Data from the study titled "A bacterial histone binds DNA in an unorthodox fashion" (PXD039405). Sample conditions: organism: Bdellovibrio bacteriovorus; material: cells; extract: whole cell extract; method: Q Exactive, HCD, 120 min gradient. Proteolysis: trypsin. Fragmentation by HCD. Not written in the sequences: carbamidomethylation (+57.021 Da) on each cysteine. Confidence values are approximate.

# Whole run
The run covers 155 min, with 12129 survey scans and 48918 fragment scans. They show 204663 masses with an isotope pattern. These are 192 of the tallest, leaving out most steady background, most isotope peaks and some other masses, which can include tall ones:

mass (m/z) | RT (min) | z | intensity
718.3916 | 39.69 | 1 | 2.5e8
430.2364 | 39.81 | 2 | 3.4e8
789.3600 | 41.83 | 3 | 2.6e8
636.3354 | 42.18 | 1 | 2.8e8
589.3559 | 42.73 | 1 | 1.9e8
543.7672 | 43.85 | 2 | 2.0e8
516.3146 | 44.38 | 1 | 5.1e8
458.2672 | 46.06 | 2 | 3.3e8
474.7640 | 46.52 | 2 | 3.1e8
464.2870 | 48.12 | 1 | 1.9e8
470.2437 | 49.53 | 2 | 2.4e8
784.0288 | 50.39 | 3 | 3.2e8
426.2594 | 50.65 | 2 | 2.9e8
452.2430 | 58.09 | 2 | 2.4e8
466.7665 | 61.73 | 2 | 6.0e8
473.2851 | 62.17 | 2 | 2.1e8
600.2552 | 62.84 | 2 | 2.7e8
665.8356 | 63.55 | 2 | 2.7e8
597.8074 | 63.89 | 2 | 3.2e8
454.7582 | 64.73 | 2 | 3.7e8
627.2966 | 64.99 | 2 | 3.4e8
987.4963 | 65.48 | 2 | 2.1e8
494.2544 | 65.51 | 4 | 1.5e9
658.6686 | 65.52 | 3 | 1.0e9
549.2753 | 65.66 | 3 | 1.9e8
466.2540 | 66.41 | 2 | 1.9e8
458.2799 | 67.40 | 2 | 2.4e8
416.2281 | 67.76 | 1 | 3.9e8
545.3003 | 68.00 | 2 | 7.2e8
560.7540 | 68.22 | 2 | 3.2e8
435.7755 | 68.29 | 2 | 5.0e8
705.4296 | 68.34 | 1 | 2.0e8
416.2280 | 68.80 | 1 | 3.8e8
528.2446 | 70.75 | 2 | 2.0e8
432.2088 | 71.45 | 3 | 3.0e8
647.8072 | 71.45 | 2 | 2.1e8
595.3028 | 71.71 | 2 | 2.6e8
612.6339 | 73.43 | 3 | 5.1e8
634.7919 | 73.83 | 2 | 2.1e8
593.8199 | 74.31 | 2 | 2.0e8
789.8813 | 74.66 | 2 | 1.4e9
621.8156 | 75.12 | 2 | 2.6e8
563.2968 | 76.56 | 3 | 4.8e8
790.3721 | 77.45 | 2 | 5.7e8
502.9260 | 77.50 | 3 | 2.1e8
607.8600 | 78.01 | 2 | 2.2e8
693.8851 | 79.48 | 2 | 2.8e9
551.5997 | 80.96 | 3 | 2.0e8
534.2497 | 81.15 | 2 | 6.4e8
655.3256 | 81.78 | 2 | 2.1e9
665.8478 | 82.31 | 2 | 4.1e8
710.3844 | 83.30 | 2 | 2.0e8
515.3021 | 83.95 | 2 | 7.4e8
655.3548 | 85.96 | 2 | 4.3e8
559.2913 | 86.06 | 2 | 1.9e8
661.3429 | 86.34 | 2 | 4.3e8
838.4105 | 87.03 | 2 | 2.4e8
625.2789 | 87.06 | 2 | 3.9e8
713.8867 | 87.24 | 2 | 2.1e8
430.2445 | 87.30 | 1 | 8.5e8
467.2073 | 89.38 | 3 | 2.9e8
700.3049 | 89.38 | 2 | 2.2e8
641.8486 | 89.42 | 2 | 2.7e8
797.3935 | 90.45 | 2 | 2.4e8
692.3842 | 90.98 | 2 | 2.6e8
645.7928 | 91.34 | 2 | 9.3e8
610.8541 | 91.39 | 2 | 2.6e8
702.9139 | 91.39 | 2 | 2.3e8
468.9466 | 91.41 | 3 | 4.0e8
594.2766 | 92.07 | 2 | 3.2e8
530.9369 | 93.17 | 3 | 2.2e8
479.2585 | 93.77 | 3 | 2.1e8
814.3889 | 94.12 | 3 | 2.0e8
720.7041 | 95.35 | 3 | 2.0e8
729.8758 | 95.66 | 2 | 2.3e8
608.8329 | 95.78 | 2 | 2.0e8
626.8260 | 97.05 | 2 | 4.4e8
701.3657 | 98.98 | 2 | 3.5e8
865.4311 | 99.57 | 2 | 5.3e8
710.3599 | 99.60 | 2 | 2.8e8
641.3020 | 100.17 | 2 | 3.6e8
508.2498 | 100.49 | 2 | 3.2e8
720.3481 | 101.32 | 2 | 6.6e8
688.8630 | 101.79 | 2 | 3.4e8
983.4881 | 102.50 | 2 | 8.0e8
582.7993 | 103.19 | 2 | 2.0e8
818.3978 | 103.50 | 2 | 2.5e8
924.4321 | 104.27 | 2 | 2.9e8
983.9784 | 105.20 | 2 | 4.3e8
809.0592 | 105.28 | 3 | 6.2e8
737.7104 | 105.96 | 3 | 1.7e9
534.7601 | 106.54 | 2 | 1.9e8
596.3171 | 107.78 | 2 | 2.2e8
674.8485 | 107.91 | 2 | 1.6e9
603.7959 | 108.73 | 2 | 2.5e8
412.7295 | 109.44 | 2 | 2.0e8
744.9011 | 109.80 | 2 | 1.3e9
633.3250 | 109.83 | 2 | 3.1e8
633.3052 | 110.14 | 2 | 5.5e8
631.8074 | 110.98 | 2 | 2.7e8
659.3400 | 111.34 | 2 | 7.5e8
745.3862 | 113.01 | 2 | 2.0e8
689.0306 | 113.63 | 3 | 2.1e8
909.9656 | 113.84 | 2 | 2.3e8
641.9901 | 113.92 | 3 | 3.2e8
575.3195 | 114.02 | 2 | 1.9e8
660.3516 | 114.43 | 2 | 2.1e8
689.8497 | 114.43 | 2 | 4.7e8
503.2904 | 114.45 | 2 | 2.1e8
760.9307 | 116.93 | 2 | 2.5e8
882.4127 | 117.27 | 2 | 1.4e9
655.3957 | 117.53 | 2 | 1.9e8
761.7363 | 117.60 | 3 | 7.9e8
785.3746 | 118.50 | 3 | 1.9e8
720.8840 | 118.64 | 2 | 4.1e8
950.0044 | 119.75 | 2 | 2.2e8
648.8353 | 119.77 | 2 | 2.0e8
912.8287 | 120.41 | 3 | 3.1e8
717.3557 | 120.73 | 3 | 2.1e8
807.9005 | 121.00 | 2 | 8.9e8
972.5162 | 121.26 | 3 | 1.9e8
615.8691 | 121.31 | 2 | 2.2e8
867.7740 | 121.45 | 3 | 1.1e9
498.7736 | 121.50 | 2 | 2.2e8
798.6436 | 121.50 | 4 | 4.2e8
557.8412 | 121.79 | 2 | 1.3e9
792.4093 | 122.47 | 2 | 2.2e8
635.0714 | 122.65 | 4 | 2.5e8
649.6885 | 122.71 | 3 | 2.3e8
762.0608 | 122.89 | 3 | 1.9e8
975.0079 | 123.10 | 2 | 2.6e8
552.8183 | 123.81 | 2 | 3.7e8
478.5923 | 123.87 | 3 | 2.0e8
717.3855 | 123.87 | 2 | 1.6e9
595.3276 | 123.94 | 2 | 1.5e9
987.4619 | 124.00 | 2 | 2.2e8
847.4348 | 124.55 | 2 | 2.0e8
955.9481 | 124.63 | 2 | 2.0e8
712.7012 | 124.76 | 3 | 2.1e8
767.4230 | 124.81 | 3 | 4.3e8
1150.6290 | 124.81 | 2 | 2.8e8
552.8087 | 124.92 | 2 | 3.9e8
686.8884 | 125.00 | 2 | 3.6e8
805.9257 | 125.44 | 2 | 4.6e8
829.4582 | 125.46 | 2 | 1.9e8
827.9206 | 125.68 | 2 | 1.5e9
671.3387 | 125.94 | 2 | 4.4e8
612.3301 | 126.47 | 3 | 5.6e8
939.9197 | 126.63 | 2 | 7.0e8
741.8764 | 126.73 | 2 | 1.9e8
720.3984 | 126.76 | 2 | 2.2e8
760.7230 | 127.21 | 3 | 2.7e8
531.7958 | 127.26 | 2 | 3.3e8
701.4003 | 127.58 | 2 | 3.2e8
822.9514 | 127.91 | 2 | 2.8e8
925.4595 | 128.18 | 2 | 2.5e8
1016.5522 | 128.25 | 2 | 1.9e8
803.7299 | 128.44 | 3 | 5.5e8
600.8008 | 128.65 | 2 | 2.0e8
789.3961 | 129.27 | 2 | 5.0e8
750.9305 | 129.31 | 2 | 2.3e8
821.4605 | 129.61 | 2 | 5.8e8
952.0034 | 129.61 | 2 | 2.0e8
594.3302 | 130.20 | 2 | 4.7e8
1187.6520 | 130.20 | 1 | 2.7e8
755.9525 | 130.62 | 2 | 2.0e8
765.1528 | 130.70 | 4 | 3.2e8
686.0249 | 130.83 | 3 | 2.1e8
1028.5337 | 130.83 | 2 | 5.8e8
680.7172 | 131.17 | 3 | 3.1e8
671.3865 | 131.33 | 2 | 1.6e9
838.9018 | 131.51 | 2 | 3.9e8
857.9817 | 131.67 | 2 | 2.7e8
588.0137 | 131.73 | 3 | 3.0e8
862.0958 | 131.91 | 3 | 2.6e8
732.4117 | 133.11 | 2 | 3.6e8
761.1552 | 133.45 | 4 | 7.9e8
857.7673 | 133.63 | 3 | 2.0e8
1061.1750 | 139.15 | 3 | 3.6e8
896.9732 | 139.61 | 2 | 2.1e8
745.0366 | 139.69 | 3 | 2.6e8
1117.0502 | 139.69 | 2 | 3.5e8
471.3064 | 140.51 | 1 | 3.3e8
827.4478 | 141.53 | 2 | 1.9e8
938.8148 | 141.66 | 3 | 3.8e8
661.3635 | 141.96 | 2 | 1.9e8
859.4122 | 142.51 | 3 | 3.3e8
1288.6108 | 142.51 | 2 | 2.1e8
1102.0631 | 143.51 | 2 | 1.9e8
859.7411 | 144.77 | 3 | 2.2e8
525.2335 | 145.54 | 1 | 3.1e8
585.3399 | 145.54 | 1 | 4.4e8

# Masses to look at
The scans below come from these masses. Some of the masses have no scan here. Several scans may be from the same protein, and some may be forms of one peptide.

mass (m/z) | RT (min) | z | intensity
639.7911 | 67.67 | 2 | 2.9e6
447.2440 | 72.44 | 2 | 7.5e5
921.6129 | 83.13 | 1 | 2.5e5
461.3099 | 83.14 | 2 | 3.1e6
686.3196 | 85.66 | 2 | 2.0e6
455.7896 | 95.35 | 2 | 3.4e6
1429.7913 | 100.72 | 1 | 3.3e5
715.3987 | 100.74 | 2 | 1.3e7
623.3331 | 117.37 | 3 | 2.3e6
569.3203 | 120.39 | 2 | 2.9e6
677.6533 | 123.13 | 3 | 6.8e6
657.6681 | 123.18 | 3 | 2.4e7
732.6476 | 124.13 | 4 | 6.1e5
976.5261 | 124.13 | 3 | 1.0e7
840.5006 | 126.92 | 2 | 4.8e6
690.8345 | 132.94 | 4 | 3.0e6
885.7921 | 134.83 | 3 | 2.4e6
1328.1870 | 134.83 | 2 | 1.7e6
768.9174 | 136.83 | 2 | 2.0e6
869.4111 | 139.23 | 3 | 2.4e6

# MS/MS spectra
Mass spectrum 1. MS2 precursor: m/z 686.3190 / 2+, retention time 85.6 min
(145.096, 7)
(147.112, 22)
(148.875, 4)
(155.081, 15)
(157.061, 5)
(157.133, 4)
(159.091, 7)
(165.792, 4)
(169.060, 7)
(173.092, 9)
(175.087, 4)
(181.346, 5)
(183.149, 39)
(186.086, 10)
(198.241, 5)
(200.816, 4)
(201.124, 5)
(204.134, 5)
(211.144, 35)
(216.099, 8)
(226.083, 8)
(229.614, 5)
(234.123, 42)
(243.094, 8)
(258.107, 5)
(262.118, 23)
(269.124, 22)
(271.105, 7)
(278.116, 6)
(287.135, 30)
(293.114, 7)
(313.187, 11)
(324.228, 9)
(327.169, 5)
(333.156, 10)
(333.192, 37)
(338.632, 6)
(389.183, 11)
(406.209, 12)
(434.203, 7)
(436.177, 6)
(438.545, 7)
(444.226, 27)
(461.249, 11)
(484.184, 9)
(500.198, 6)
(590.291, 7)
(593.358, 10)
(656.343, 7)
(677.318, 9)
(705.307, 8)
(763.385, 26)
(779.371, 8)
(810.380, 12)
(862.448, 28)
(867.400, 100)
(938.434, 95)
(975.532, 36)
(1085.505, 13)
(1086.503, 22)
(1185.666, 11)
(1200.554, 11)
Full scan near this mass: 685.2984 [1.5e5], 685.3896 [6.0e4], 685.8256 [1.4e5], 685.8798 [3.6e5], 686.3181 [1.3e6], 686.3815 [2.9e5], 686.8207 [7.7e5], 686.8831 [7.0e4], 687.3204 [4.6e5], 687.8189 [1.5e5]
Peptide matches:
  ATNFAGGYEQWK	confident, 99%
Peak labels: a(2) at 145.096 | y(1) at 147.112 | b(2)-18 at 155.081 | immonium W at 159.091 | b(2) at 173.092 | internal AGG at 186.086 | internal TN at 216.099 | internal NF-28 at 234.123 | internal EQ at 258.107 | internal NF at 262.118 | b(3)-18 at 269.124 | internal GGY at 278.116 | b(3) at 287.135 | internal YE at 293.114 | internal NFA at 333.156 | y(2) at 333.192 | a(4) at 406.209 | b(4) at 434.203 | y(3)-17 at 444.226 | y(3) at 461.249 | y(4) at 590.291 | precursor-18^2 at 677.318 | y(6) at 810.380 | y(7) at 867.400 | y(8) at 938.434 | y(9) at 1085.505

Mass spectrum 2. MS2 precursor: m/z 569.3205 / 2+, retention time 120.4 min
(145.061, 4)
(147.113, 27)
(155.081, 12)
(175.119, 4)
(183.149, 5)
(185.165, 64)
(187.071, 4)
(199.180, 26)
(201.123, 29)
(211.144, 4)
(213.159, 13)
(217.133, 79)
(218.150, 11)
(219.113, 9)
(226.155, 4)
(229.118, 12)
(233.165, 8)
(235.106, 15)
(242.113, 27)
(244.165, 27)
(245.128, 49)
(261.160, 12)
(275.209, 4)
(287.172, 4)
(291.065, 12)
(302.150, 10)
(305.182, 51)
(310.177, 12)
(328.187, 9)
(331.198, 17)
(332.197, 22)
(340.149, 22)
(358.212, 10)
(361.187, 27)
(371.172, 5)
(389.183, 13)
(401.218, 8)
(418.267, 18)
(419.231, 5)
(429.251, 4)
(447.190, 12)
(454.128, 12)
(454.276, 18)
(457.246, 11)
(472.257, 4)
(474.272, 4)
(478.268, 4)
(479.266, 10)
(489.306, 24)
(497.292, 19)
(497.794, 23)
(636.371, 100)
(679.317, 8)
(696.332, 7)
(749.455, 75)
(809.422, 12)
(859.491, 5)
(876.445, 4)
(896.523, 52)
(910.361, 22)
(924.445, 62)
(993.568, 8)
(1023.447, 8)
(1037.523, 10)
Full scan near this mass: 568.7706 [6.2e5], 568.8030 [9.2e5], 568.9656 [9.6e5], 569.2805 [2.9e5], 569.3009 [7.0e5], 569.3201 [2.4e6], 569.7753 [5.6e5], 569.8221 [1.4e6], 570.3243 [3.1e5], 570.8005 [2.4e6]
Peptide matches:
  SGPFIFAISAK	confident, 99%
Peak labels: b(2) at 145.061 | y(1) at 147.113 | y(2)-17 at 201.123 | y(2) at 218.150 | b(3) at 242.113 | y(3)-18 at 287.172 | internal GPF at 302.150 | y(3) at 305.182 | y(6)-17^2 at 310.177 | internal IFA at 332.197 | internal PFI at 358.212 | a(4) at 361.187 | b(4)-18 at 371.172 | b(4) at 389.183 | y(4) at 418.267 | internal FAIS at 419.231 | internal FIFA at 479.266 | y(5) at 489.306 | y(9)^2 at 497.292 | y(9)^2 13C at 497.794 | y(6) at 636.371 | y(7) at 749.455 | y(8) at 896.523 | y(9) at 993.568

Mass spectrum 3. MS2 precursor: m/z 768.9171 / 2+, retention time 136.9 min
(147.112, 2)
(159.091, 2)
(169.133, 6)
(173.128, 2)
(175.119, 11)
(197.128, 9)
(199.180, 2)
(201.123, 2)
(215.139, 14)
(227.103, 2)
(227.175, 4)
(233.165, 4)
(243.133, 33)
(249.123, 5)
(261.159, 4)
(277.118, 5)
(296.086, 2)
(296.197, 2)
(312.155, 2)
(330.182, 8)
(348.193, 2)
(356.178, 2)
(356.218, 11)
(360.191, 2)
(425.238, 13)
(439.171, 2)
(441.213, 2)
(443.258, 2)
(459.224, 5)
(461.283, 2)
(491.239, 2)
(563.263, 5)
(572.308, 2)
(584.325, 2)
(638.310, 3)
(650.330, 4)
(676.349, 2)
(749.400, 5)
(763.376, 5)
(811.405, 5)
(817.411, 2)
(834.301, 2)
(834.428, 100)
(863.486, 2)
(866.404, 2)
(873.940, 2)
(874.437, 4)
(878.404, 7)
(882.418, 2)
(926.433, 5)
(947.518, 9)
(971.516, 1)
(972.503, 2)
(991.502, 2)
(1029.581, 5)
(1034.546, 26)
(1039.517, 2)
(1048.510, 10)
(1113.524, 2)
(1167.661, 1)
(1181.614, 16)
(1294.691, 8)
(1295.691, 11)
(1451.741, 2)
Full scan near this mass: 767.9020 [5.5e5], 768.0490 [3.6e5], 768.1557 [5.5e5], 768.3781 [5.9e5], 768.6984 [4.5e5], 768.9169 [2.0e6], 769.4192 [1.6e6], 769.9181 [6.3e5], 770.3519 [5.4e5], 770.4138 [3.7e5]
Peptide matches:
  IELFSIPVFGAGMR	confident, 99%
Peak labels: internal PV-28 at 169.133 | internal SI-28 at 173.128 | y(1) at 175.119 | internal PV at 197.128 | internal SI at 201.123 | a(2) at 215.139 | internal LF-28 at 233.165 | b(2) at 243.133 | internal LF at 261.159 | internal LFS-18 at 330.182 | internal LFS at 348.193 | b(3) at 356.218 | y(5) at 491.239 | b(5)-18 at 572.308 | y(6) at 638.310 | y(8)-17 at 817.411 | y(8) at 834.428 | y(9) at 947.518 | y(10) at 1034.546 | y(11) at 1181.614 | y(12) at 1294.691 | y(12) 13C at 1295.691

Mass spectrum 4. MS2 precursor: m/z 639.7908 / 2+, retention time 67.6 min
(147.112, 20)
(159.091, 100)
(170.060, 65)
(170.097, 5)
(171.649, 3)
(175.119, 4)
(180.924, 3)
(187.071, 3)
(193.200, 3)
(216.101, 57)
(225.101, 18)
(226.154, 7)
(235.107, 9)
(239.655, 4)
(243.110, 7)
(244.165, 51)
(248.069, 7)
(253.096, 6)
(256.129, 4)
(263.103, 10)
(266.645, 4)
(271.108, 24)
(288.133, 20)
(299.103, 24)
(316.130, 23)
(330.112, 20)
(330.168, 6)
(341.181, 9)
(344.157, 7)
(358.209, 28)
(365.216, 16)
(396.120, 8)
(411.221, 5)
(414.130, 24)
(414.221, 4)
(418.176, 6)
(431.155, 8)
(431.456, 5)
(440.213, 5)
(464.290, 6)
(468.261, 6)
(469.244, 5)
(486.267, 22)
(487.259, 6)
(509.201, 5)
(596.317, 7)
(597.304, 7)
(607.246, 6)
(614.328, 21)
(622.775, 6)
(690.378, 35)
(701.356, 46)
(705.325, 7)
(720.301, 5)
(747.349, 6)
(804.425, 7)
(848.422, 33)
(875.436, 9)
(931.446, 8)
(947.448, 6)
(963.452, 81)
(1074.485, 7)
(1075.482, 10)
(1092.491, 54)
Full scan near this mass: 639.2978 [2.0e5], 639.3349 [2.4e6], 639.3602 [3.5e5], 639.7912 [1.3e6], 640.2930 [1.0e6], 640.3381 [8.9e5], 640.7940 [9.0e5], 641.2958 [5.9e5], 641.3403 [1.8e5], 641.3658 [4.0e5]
Peptide matches:
  WEDFSQQNPK	confident, 99%
Peak labels: y(1) at 147.112 | immonium W at 159.091 | y(2)-18 at 226.154 | internal FS at 235.107 | internal QN at 243.110 | y(2) at 244.165 | internal DF at 263.103 | a(2) at 288.133 | b(2) at 316.130 | y(3)-17 at 341.181 | internal SQQ at 344.157 | y(3) at 358.209 | b(3) at 431.155 | y(4)-17 at 469.244 | y(4) at 486.267 | y(5)-17 at 597.304 | y(5) at 614.328 | y(6) at 701.356 | y(7) at 848.422 | y(8) at 963.452 | y(9)-18 at 1074.485 | y(9)-18 13C at 1075.482 | y(9) at 1092.491

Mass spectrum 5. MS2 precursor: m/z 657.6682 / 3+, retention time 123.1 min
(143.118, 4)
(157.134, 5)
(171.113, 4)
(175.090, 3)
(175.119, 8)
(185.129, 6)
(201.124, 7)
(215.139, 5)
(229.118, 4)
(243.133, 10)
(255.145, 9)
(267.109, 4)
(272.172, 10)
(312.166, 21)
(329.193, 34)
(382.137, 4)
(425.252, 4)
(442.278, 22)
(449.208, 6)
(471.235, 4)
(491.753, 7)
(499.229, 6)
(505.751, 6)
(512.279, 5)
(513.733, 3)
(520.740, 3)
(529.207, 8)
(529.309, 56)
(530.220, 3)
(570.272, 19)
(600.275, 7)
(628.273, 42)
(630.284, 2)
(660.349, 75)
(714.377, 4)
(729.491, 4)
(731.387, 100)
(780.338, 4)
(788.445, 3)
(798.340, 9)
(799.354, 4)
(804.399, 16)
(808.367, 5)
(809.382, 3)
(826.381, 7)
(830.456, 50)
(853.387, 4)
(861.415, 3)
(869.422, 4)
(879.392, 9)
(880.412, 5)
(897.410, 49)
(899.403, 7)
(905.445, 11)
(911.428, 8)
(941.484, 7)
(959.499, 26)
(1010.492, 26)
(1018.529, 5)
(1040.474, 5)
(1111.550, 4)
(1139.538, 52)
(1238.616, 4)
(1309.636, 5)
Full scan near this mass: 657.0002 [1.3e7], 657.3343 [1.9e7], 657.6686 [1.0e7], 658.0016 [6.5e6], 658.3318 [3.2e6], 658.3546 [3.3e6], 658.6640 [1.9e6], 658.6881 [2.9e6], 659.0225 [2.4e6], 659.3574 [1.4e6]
Peptide matches:
  VFDHEPTALEVAMSIGPR as its M+2 isotope	confident, 99%
Peak labels: internal VA-28 at 143.118 | internal AL-28 at 157.134 | internal VA at 171.113 | y(1) at 175.119 | internal AL at 185.129 | internal SI at 201.124 | internal LE-28 at 215.139 | internal EV at 229.118 | internal LE at 243.133 | y(2)-17 at 255.145 | internal HE at 267.109 | y(2) at 272.172 | y(3)-17 at 312.166 | y(3) at 329.193 | internal DHE at 382.137 | y(4)-17 at 425.252 | y(4) at 442.278 | b(8)^2 at 449.208 | a(4) at 471.235 | b(4) at 499.229 | b(9)^2 at 505.751 | y(5)-17 at 512.279 | internal FDHE at 529.207 | y(5) at 529.309 | b(10)^2 at 570.272 | a(5) at 600.275 | b(5) at 628.273 | y(6) at 660.349 | y(7) at 731.387 | b(7)-18 at 808.367 | b(7) at 826.381 | y(8) at 830.456 | b(8)-18 at 879.392 | b(8) at 897.410 | y(9)-18 at 941.484 | y(9) at 959.499 | b(9) at 1010.492 | a(10) at 1111.550 | b(10) at 1139.538 | b(11) at 1238.616 | b(12) at 1309.636

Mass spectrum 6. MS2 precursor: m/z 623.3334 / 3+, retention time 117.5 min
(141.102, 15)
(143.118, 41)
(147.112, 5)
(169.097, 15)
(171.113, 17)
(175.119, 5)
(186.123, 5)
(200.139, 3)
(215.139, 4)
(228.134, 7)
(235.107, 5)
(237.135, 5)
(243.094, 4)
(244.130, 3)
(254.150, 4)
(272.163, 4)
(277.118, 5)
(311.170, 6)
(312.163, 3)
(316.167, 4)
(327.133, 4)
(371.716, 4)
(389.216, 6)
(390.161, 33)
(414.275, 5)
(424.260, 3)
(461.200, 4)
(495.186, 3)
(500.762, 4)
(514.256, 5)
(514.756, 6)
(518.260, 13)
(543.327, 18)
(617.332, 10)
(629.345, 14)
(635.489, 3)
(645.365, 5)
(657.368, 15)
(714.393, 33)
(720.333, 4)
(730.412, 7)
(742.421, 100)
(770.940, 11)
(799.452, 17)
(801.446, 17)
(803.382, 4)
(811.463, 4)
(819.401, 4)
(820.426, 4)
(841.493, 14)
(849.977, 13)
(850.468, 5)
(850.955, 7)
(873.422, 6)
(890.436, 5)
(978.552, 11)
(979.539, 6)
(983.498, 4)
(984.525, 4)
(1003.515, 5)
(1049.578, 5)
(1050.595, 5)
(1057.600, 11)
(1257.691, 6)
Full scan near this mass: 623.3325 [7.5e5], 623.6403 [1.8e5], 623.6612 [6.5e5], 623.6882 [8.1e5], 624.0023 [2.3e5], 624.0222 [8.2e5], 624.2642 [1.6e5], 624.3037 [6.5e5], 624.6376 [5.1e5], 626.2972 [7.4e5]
Peptide matches:
  PAFEFNLAHVPGSINVR	confident, 99%
Peak labels: a(2) at 141.102 | b(2) at 169.097 | y(1) at 175.119 | internal VPG at 254.150 | b(3) at 316.167 | y(7)^2 at 371.716 | b(9)^2 at 514.256 | b(9)^2 13C at 514.756 | precursor-18^3 at 617.332 | y(6) at 645.365 | y(7) at 742.421 | b(7) at 819.401 | y(8) at 841.493 | b(8)-17 at 873.422 | b(8) at 890.436 | y(9) at 978.552 | y(10) at 1049.578

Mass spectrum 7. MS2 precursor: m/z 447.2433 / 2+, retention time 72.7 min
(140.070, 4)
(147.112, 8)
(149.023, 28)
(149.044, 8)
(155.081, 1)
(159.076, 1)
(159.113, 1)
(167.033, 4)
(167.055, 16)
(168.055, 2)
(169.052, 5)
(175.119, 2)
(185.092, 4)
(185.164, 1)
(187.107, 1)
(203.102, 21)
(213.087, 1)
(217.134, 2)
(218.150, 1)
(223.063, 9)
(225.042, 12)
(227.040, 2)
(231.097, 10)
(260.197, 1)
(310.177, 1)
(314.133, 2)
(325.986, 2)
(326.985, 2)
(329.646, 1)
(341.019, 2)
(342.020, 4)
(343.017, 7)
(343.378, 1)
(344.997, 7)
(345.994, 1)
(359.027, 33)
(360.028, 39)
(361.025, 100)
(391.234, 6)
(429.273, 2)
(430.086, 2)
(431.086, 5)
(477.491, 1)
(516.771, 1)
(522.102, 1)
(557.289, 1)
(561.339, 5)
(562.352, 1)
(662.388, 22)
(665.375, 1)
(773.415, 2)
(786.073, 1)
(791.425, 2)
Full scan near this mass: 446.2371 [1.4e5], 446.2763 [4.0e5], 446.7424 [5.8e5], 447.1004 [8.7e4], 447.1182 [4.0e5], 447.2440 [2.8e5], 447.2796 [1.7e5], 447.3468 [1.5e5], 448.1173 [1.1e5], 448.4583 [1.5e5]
Peptide matches:
  TETLGPFK as its M+1 isotope	confident, 99%
Peak labels: y(1) at 147.112 | a(2) at 203.102 | b(2)-18 at 213.087 | b(2) at 231.097 | b(3)-18 at 314.133 | y(3) at 391.234 | y(5) at 561.339 | y(6) at 662.388 | y(7)-18 at 773.415 | y(7) at 791.425

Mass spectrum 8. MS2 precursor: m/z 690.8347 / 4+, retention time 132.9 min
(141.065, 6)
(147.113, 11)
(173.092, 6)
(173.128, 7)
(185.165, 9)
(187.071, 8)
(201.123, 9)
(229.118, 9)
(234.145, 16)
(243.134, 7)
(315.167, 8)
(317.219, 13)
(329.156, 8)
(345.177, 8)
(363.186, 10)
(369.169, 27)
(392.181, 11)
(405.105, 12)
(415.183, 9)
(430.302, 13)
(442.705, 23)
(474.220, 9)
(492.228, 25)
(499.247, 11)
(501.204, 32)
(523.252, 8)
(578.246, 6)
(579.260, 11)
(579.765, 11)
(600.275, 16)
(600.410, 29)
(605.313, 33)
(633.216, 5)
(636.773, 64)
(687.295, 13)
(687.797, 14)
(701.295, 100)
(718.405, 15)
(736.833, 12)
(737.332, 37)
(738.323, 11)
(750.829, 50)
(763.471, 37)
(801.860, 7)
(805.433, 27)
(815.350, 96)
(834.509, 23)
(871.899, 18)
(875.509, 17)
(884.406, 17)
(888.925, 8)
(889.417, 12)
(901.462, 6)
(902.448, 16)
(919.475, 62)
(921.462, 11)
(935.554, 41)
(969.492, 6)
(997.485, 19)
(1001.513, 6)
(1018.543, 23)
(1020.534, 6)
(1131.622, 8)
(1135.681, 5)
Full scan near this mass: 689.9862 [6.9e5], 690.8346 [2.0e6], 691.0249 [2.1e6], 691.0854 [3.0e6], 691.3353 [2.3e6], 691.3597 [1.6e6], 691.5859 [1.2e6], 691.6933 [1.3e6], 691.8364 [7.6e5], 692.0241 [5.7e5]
Peptide matches:
  RGDGDVHFICDEVELVNSLIEESK	confident, 99%
Peak labels: y(1) at 147.113 | y(3)-18^2 at 173.092 | internal SL-28 at 173.128 | internal SL at 201.123 | internal EV at 229.118 | y(2) at 234.145 | internal EL at 243.134 | internal NSL at 315.167 | b(3) at 329.156 | y(3)-18 at 345.177 | y(3) at 363.186 | b(7)^2 at 369.169 | internal CDE at 405.105 | b(8)^2 at 442.705 | y(4)-18 at 474.220 | y(4) at 492.228 | b(9)^2 at 499.247 | b(5) at 501.204 | b(10)^2 at 579.260 | b(10)^2 13C at 579.765 | b(6) at 600.275 | y(5) at 605.313 | b(11)^2 at 636.773 | b(12)^2 at 701.295 | y(6) at 718.405 | b(7) at 737.332 | b(13)^2 at 750.829 | y(7) at 805.433 | b(14)^2 at 815.350 | b(15)^2 at 871.899 | b(8) at 884.406 | y(8)-18 at 901.462 | y(8)-17 at 902.448 | y(8) at 919.475 | a(9) at 969.492 | b(9) at 997.485 | y(9)-17 at 1001.513 | y(9) at 1018.543 | y(10) at 1131.622
Further peaks fit a co-eluting peptide: ADIDYGTAESLTAYGIIGLK, charge 3, m/z 691.03; its peaks: b(2) at 187.071 | y(3) at 317.219 | b(4) at 415.183 | y(4) at 430.302 | b(5) at 578.246 | y(6) at 600.410 | y(7) at 763.471 | y(8) at 834.509 | y(9) at 935.554

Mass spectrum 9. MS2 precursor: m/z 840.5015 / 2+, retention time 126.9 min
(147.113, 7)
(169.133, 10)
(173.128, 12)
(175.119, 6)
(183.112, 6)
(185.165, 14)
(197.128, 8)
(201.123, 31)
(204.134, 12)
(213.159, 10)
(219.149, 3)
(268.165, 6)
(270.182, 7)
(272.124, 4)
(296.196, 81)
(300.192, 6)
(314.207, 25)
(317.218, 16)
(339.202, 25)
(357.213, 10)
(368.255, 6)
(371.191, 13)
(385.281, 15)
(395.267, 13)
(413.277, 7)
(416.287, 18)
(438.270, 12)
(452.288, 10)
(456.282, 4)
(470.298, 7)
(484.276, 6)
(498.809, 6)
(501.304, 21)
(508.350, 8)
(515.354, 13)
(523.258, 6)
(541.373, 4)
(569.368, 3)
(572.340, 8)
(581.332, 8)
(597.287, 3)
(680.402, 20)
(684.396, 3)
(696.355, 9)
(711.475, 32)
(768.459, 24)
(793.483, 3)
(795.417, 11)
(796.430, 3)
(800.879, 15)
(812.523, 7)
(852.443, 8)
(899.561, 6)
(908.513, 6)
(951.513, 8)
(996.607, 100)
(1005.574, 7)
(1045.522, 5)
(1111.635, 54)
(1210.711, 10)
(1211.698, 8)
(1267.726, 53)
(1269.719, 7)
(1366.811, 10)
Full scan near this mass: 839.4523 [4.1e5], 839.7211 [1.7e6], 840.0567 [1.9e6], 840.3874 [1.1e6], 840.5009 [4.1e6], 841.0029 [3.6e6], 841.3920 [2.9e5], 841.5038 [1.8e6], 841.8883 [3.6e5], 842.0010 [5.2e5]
Peptide matches:
  LSLVGVDPSTPVVVLGK	confident, 99%
Peak labels: y(1) at 147.113 | internal PV-28 at 169.133 | a(2) at 173.128 | b(2)-18 at 183.112 | internal LV-28 at 185.165 | internal PV at 197.128 | b(2) at 201.123 | y(2) at 204.134 | internal LV at 213.159 | internal LVG at 270.182 | internal GVD at 272.124 | b(3)-18 at 296.196 | y(3)-17 at 300.192 | b(3) at 314.207 | y(3) at 317.218 | internal SLVG at 357.213 | internal VGVD at 371.191 | a(4) at 385.281 | b(4)-18 at 395.267 | b(4) at 413.277 | y(4) at 416.287 | b(5)-18 at 452.288 | b(5) at 470.298 | y(10)^2 at 498.809 | internal PVVVL at 508.350 | y(5) at 515.354 | a(6) at 541.373 | b(6) at 569.368 | internal PSTPVV at 581.332 | b(7) at 684.396 | y(7) at 711.475 | y(8) at 812.523 | y(9) at 899.561 | b(10)-18 at 951.513 | y(10) at 996.607 | y(11) at 1111.635 | y(12) at 1210.711 | y(13) at 1267.726

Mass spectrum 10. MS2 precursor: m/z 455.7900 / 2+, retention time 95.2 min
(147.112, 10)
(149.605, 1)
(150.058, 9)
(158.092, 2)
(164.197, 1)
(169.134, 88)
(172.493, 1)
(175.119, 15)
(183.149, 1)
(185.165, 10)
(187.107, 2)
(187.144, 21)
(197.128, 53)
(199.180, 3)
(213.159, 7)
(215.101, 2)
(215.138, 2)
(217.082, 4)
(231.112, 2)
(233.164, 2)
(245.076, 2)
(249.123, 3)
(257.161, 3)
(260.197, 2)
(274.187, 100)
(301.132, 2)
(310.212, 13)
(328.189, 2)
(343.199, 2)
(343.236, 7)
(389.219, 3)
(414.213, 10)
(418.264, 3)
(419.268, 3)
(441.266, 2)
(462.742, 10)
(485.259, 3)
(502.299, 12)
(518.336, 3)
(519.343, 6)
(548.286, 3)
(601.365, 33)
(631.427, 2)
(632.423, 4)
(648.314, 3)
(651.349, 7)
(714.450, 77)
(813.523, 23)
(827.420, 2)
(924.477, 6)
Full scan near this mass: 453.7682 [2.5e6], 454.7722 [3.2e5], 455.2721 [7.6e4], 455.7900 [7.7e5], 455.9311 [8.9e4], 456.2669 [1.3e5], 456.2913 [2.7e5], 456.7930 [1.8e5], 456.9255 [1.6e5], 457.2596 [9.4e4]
Peptide matches:
  PVIVLDVR	confident, 99%
Peak labels: y(1)-17 at 158.092 | a(2) at 169.134 | y(1) at 175.119 | internal VI-28 at 185.165 | internal DV-28 at 187.107 | b(2) at 197.128 | internal VI at 213.159 | internal DV at 215.101 | y(2)-17 at 257.161 | y(2) at 274.187 | b(3) at 310.212 | internal VLD at 328.189 | y(3) at 389.219 | y(4) at 502.299 | y(5) at 601.365 | y(6) at 714.450 | y(7) at 813.523

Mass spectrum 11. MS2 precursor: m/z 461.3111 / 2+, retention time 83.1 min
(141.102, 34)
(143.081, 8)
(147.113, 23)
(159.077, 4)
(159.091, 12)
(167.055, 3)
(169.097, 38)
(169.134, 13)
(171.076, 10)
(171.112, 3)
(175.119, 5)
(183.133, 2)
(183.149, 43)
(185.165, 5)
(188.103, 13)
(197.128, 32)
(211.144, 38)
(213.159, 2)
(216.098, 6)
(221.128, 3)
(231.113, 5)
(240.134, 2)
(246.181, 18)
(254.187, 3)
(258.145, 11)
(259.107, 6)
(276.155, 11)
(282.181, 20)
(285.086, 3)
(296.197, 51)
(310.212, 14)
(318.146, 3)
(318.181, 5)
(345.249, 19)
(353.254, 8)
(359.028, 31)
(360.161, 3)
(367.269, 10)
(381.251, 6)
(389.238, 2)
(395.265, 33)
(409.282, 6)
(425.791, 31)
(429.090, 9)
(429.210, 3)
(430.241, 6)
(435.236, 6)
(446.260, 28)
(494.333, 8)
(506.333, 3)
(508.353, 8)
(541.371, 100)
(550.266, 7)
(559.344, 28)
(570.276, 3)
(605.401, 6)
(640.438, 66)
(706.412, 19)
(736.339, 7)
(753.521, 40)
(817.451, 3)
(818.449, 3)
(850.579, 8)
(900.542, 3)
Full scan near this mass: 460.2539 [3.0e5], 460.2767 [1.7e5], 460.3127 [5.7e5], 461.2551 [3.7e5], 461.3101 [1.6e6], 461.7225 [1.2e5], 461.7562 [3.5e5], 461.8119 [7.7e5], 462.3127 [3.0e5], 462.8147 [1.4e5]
Peptide matches:
  APIVPVVVK	probable, 90%
  APLVPVVVK	unlikely, 10%
Peak labels (first sequence): a(2) at 141.102 | y(1) at 147.113 | b(2) at 169.097 | internal VP-28 at 169.134 | internal PI-28 at 183.149 | internal IV-28 at 185.165 | internal VP at 197.128 | internal PI at 211.144 | internal IV at 213.159 | y(2) at 246.181 | a(3) at 254.187 | b(3) at 282.181 | internal VPV at 296.197 | internal PIV at 310.212 | y(3) at 345.249 | a(4) at 353.254 | b(4) at 381.251 | internal VPVV at 395.265 | internal IVPV at 409.282 | y(8)^2 at 425.791 | internal PIVPV at 506.333 | y(5) at 541.371 | internal PIVPVV at 605.401 | y(6) at 640.438 | y(7) at 753.521 | y(8) at 850.579
Further peaks fit a co-eluting peptide: NTFLGLEK, charge 2, m/z 461.26; its peaks: b(2) at 216.098 | y(2) at 276.155 | y(3) at 389.238 | y(4) at 446.260 | y(5) at 559.344 | y(6) at 706.412

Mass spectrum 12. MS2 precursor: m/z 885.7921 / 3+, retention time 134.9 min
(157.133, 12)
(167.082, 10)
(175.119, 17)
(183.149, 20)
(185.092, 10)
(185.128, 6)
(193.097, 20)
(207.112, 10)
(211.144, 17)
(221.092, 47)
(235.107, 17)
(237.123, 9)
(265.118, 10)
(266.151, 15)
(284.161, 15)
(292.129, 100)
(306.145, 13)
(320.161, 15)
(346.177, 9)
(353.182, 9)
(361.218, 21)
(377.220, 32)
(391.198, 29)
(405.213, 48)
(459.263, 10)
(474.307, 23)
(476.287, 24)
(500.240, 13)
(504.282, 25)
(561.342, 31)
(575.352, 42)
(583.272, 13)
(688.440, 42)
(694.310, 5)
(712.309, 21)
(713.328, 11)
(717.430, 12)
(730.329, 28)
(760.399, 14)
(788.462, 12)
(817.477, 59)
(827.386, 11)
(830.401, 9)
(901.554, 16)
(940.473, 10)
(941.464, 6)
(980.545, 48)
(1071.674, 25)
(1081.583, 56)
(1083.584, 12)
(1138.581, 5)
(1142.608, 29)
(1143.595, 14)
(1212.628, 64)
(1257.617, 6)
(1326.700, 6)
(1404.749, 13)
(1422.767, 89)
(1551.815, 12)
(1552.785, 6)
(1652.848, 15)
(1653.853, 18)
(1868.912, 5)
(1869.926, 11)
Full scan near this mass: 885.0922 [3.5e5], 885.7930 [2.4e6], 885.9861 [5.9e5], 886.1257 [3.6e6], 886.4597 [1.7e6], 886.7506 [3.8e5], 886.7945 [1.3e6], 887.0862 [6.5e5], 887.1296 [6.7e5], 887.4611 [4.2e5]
Peptide matches:
  GYAIVPSVSETEPIMTYELTLSVR	confident, 99%
Peak labels: internal AI-28 at 157.133 | internal PS-18 at 167.082 | y(1) at 175.119 | internal PI-28 at 183.149 | internal PS at 185.092 | internal AI at 185.128 | a(2) at 193.097 | internal YA-28 at 207.112 | internal PI at 211.144 | b(2) at 221.092 | internal YA at 235.107 | internal TY-28 at 237.123 | internal TY at 265.118 | internal VPS-18 at 266.151 | internal VPS at 284.161 | b(3) at 292.129 | internal IMT at 346.177 | y(3) at 361.218 | a(4) at 377.220 | b(4) at 405.213 | y(4) at 474.307 | a(5) at 476.287 | b(5) at 504.282 | y(5) at 575.352 | y(6) at 688.440 | y(7) at 817.477 | y(8) at 980.545 | y(9) at 1081.583 | y(10) at 1212.628 | y(12)-18 at 1404.749 | y(12) at 1422.767 | y(13) at 1551.815 | y(14) at 1652.848 | y(14) 13C at 1653.853 | y(16) at 1868.912 | y(16) 13C at 1869.926

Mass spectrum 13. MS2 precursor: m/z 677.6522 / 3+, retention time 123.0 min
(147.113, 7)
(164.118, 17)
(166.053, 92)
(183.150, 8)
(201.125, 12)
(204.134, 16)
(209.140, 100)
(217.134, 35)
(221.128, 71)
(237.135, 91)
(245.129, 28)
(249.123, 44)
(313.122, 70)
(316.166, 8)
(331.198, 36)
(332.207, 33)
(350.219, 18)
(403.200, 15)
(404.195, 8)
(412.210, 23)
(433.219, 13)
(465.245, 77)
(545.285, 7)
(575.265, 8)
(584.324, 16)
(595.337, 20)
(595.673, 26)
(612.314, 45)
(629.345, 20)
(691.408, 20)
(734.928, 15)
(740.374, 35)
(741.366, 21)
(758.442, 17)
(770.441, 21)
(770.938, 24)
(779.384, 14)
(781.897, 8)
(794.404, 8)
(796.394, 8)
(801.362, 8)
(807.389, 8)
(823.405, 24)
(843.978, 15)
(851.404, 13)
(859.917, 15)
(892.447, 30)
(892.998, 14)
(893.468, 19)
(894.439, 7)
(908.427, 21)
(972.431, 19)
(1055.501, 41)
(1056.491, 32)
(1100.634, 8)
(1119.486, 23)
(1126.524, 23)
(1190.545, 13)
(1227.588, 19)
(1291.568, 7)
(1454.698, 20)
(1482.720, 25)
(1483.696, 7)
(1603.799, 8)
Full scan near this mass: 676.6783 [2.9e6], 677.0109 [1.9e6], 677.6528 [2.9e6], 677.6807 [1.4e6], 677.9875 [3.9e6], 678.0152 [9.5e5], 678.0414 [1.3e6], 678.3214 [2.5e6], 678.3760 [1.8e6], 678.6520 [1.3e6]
Peptide matches: none found

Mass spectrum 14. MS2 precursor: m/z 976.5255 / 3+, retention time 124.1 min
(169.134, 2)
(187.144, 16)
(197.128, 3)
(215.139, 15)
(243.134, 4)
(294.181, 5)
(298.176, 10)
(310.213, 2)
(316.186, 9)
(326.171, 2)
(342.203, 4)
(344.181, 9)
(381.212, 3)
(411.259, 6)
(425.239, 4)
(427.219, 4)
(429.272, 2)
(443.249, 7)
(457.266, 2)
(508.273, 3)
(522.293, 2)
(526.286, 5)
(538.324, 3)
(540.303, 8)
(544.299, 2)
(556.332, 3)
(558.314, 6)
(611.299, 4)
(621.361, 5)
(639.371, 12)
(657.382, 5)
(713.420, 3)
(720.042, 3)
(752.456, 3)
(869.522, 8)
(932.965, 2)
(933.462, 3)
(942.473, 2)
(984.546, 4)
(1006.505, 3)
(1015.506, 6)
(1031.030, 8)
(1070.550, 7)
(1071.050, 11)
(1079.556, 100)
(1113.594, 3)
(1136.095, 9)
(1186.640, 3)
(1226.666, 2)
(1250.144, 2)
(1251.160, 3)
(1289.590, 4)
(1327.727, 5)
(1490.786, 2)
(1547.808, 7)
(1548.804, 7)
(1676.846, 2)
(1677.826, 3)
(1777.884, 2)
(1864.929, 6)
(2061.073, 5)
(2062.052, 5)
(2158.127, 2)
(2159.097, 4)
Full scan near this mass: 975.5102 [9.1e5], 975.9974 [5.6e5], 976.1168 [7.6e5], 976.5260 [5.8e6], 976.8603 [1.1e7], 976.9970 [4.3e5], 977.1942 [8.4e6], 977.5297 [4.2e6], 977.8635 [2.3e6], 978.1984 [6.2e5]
Peptide matches:
  TITLEVLPPVSTEGYTIEDRPVLQEK	confident, 99%
Peak labels: a(2) at 187.144 | b(2)-18 at 197.128 | b(2) at 215.139 | internal LE at 243.134 | internal PPV at 294.181 | b(3)-18 at 298.176 | internal VLP at 310.213 | b(3) at 316.186 | internal TLE-18 at 326.171 | internal LEV at 342.203 | internal TLE at 344.181 | internal PPVS at 381.212 | b(4)-18 at 411.259 | b(4) at 429.272 | internal TLEV at 443.249 | internal ITLE at 457.266 | b(5)-18 at 540.303 | b(5) at 558.314 | b(6)-18 at 639.371 | b(6) at 657.382 | y(6) at 713.420 | b(7)-18 at 752.456 | y(7) at 869.522 | y(16)^2 at 932.965 | y(16)^2 13C at 933.462 | y(8) at 984.546 | y(18)^2 at 1031.030 | y(19)-18^2 at 1070.550 | y(19)-17^2 at 1071.050 | y(19)^2 at 1079.556 | y(9) at 1113.594 | y(20)^2 at 1136.095 | y(10) at 1226.666 | y(22)^2 at 1250.144 | y(11) at 1327.727 | y(12) at 1490.786 | y(13) at 1547.808 | y(13) 13C at 1548.804 | y(14) at 1676.846 | y(15) at 1777.884 | y(16) at 1864.929 | y(18) at 2061.073 | y(19) at 2158.127

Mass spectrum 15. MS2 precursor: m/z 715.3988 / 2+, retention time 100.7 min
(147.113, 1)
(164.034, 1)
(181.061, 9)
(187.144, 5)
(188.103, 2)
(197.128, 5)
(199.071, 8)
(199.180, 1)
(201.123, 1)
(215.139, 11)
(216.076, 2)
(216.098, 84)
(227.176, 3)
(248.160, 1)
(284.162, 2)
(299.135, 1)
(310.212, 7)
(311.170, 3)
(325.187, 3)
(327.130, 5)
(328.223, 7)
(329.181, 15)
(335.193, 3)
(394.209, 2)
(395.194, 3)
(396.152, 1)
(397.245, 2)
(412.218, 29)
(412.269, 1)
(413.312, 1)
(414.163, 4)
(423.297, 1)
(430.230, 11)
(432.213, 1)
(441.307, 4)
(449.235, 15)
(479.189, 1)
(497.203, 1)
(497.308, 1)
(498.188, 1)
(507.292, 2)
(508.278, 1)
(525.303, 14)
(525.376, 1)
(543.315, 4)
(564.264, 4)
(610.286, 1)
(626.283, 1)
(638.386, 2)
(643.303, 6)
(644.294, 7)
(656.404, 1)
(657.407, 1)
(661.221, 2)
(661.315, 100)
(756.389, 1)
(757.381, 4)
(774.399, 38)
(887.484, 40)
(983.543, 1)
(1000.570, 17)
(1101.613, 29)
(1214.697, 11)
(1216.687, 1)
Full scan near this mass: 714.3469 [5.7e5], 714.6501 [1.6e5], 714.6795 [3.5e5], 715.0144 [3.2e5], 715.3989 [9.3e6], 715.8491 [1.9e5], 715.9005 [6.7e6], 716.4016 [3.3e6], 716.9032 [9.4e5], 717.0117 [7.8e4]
Peptide matches:
  SQITIILPDNSTK	confident, 99%
Peak labels: y(1) at 147.113 | internal IT-28 at 187.144 | a(2) at 188.103 | internal IT-18 at 197.128 | b(2)-17 at 199.071 | internal II-28 at 199.180 | internal IT at 215.139 | b(2) at 216.098 | internal II at 227.176 | y(2) at 248.160 | internal ITI-18 at 310.212 | b(3)-18 at 311.170 | internal PDN at 327.130 | internal ITI at 328.223 | b(3) at 329.181 | y(3) at 335.193 | b(4)-18 at 412.218 | internal PDNS at 414.163 | b(4) at 430.230 | y(4)-17 at 432.213 | internal ITII at 441.307 | y(4) at 449.235 | b(5)-18 at 525.303 | b(5) at 543.315 | y(5) at 564.264 | b(6)-18 at 638.386 | y(6)-18 at 643.303 | y(6)-17 at 644.294 | b(6) at 656.404 | y(6) at 661.315 | y(7)-18 at 756.389 | y(7)-17 at 757.381 | y(7) at 774.399 | y(8) at 887.484 | y(9)-17 at 983.543 | y(9) at 1000.570 | y(10) at 1101.613 | y(11) at 1214.697

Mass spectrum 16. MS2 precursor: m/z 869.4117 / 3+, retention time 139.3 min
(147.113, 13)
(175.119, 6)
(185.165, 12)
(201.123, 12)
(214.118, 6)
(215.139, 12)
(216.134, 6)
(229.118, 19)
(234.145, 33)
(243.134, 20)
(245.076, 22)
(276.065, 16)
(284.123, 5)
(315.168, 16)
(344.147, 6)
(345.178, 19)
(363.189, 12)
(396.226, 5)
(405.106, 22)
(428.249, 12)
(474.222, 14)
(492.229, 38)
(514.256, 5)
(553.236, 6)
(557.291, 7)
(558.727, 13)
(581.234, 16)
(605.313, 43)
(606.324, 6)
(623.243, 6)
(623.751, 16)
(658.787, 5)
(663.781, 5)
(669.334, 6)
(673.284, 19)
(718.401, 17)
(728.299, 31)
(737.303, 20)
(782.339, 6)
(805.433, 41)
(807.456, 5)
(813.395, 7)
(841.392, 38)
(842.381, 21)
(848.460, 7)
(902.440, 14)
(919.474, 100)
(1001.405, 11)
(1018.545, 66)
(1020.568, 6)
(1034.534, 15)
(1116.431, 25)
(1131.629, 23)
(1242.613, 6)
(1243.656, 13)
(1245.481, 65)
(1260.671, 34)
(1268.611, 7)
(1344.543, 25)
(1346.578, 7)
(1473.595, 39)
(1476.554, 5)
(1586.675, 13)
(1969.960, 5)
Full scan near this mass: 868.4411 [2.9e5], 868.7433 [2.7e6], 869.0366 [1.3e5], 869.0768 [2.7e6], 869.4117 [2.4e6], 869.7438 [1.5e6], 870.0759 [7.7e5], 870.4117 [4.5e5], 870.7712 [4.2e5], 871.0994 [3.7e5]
Peptide matches:
  GDGDVHFICDEVELVNSLIEESK as its M+2 isotope	confident, 99%
Peak labels: y(1) at 147.113 | internal SL at 201.123 | internal VN at 214.118 | internal EL-28 at 215.139 | y(2)-18 at 216.134 | internal EV at 229.118 | y(2) at 234.145 | internal EL at 243.134 | internal DE at 245.076 | internal CD at 276.065 | internal NSL at 315.168 | internal DEV at 344.147 | y(3)-18 at 345.178 | y(3) at 363.189 | internal CDE at 405.106 | internal NSLI at 428.249 | y(4)-18 at 474.222 | y(4) at 492.229 | a(6) at 553.236 | b(10)^2 at 558.727 | b(6) at 581.234 | y(5) at 605.313 | b(11)^2 at 623.243 | b(12)-18^2 at 663.781 | y(6) at 718.401 | b(7) at 728.299 | b(13)^2 at 737.303 | y(7) at 805.433 | a(8) at 813.395 | b(8) at 841.392 | y(8)-17 at 902.440 | y(8) at 919.474 | b(9) at 1001.405 | y(9) at 1018.545 | b(10) at 1116.431 | y(10) at 1131.629 | y(11)-17 at 1243.656 | b(11) at 1245.481 | y(11) at 1260.671 | b(12) at 1344.543 | b(13) at 1473.595 | b(14) at 1586.675

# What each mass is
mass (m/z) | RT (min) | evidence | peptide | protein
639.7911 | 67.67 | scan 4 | WEDFSQQNPK | sseA
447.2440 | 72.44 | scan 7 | TETLGPFK as its M+1 isotope | Putative lysophosphatidic acid acyltransferase (Q6MM04)
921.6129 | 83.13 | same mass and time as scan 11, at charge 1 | APIVPVVVK | Putative lysophosphatidic acid acyltransferase (Q6MM04)
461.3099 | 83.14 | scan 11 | APIVPVVVK | Putative lysophosphatidic acid acyltransferase (Q6MM04)
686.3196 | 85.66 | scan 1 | ATNFAGGYEQWK | sseA
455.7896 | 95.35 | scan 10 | PVIVLDVR | sseA
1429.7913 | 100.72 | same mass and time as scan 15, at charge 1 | SQITIILPDNSTK | thrS
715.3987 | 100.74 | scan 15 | SQITIILPDNSTK | thrS
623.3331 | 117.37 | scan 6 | PAFEFNLAHVPGSINVR | sseA
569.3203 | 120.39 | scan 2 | SGPFIFAISAK | Putative lysophosphatidic acid acyltransferase (Q6MM04)
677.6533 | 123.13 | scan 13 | unknown | -
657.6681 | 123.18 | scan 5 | VFDHEPTALEVAMSIGPR as its M+2 isotope | thrS
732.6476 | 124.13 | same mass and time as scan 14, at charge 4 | TITLEVLPPVSTEGYTIEDRPVLQEK | Putative lysophosphatidic acid acyltransferase (Q6MM04)
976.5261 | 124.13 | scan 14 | TITLEVLPPVSTEGYTIEDRPVLQEK | Putative lysophosphatidic acid acyltransferase (Q6MM04)
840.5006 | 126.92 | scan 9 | LSLVGVDPSTPVVVLGK | sseA
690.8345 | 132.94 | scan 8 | RGDGDVHFICDEVELVNSLIEESK | DUF4442 domain-containing protein (Q6ML61)
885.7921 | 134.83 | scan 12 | GYAIVPSVSETEPIMTYELTLSVR | DUF4442 domain-containing protein (Q6ML61)
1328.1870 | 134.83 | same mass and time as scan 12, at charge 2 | GYAIVPSVSETEPIMTYELTLSVR | DUF4442 domain-containing protein (Q6ML61)
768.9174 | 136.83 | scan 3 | IELFSIPVFGAGMR | Putative lysophosphatidic acid acyltransferase (Q6MM04)
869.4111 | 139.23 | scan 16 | GDGDVHFICDEVELVNSLIEESK as its M+2 isotope | DUF4442 domain-containing protein (Q6ML61)

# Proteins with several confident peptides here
- Scans 1, 4, 6, 9 and 10: 5 peptides of Thiosulfate sulfurtransferase (sseA, Q6MKQ0). These scans cover residues 50-76, 92-108, 184-191 and 270-281 of its 281 residues.
- Scans 2, 3, 7, 11 and 14: 5 peptides of Putative lysophosphatidic acid acyltransferase (Bd1844, Q6MM04). These scans cover residues 102-115, 158-185 and 206-231 of its 245 residues.
- Scans 5 and 15: 2 peptides of Threonine--tRNA ligase (thrS, Q6MML0). These scans cover residues 4-34 of its 656 residues.
- Scans 8, 12 and 16: 3 peptides of DUF4442 domain-containing protein (Bd2157, Q6ML61). These scans cover residues 120-143 and 155-178 of its 184 residues.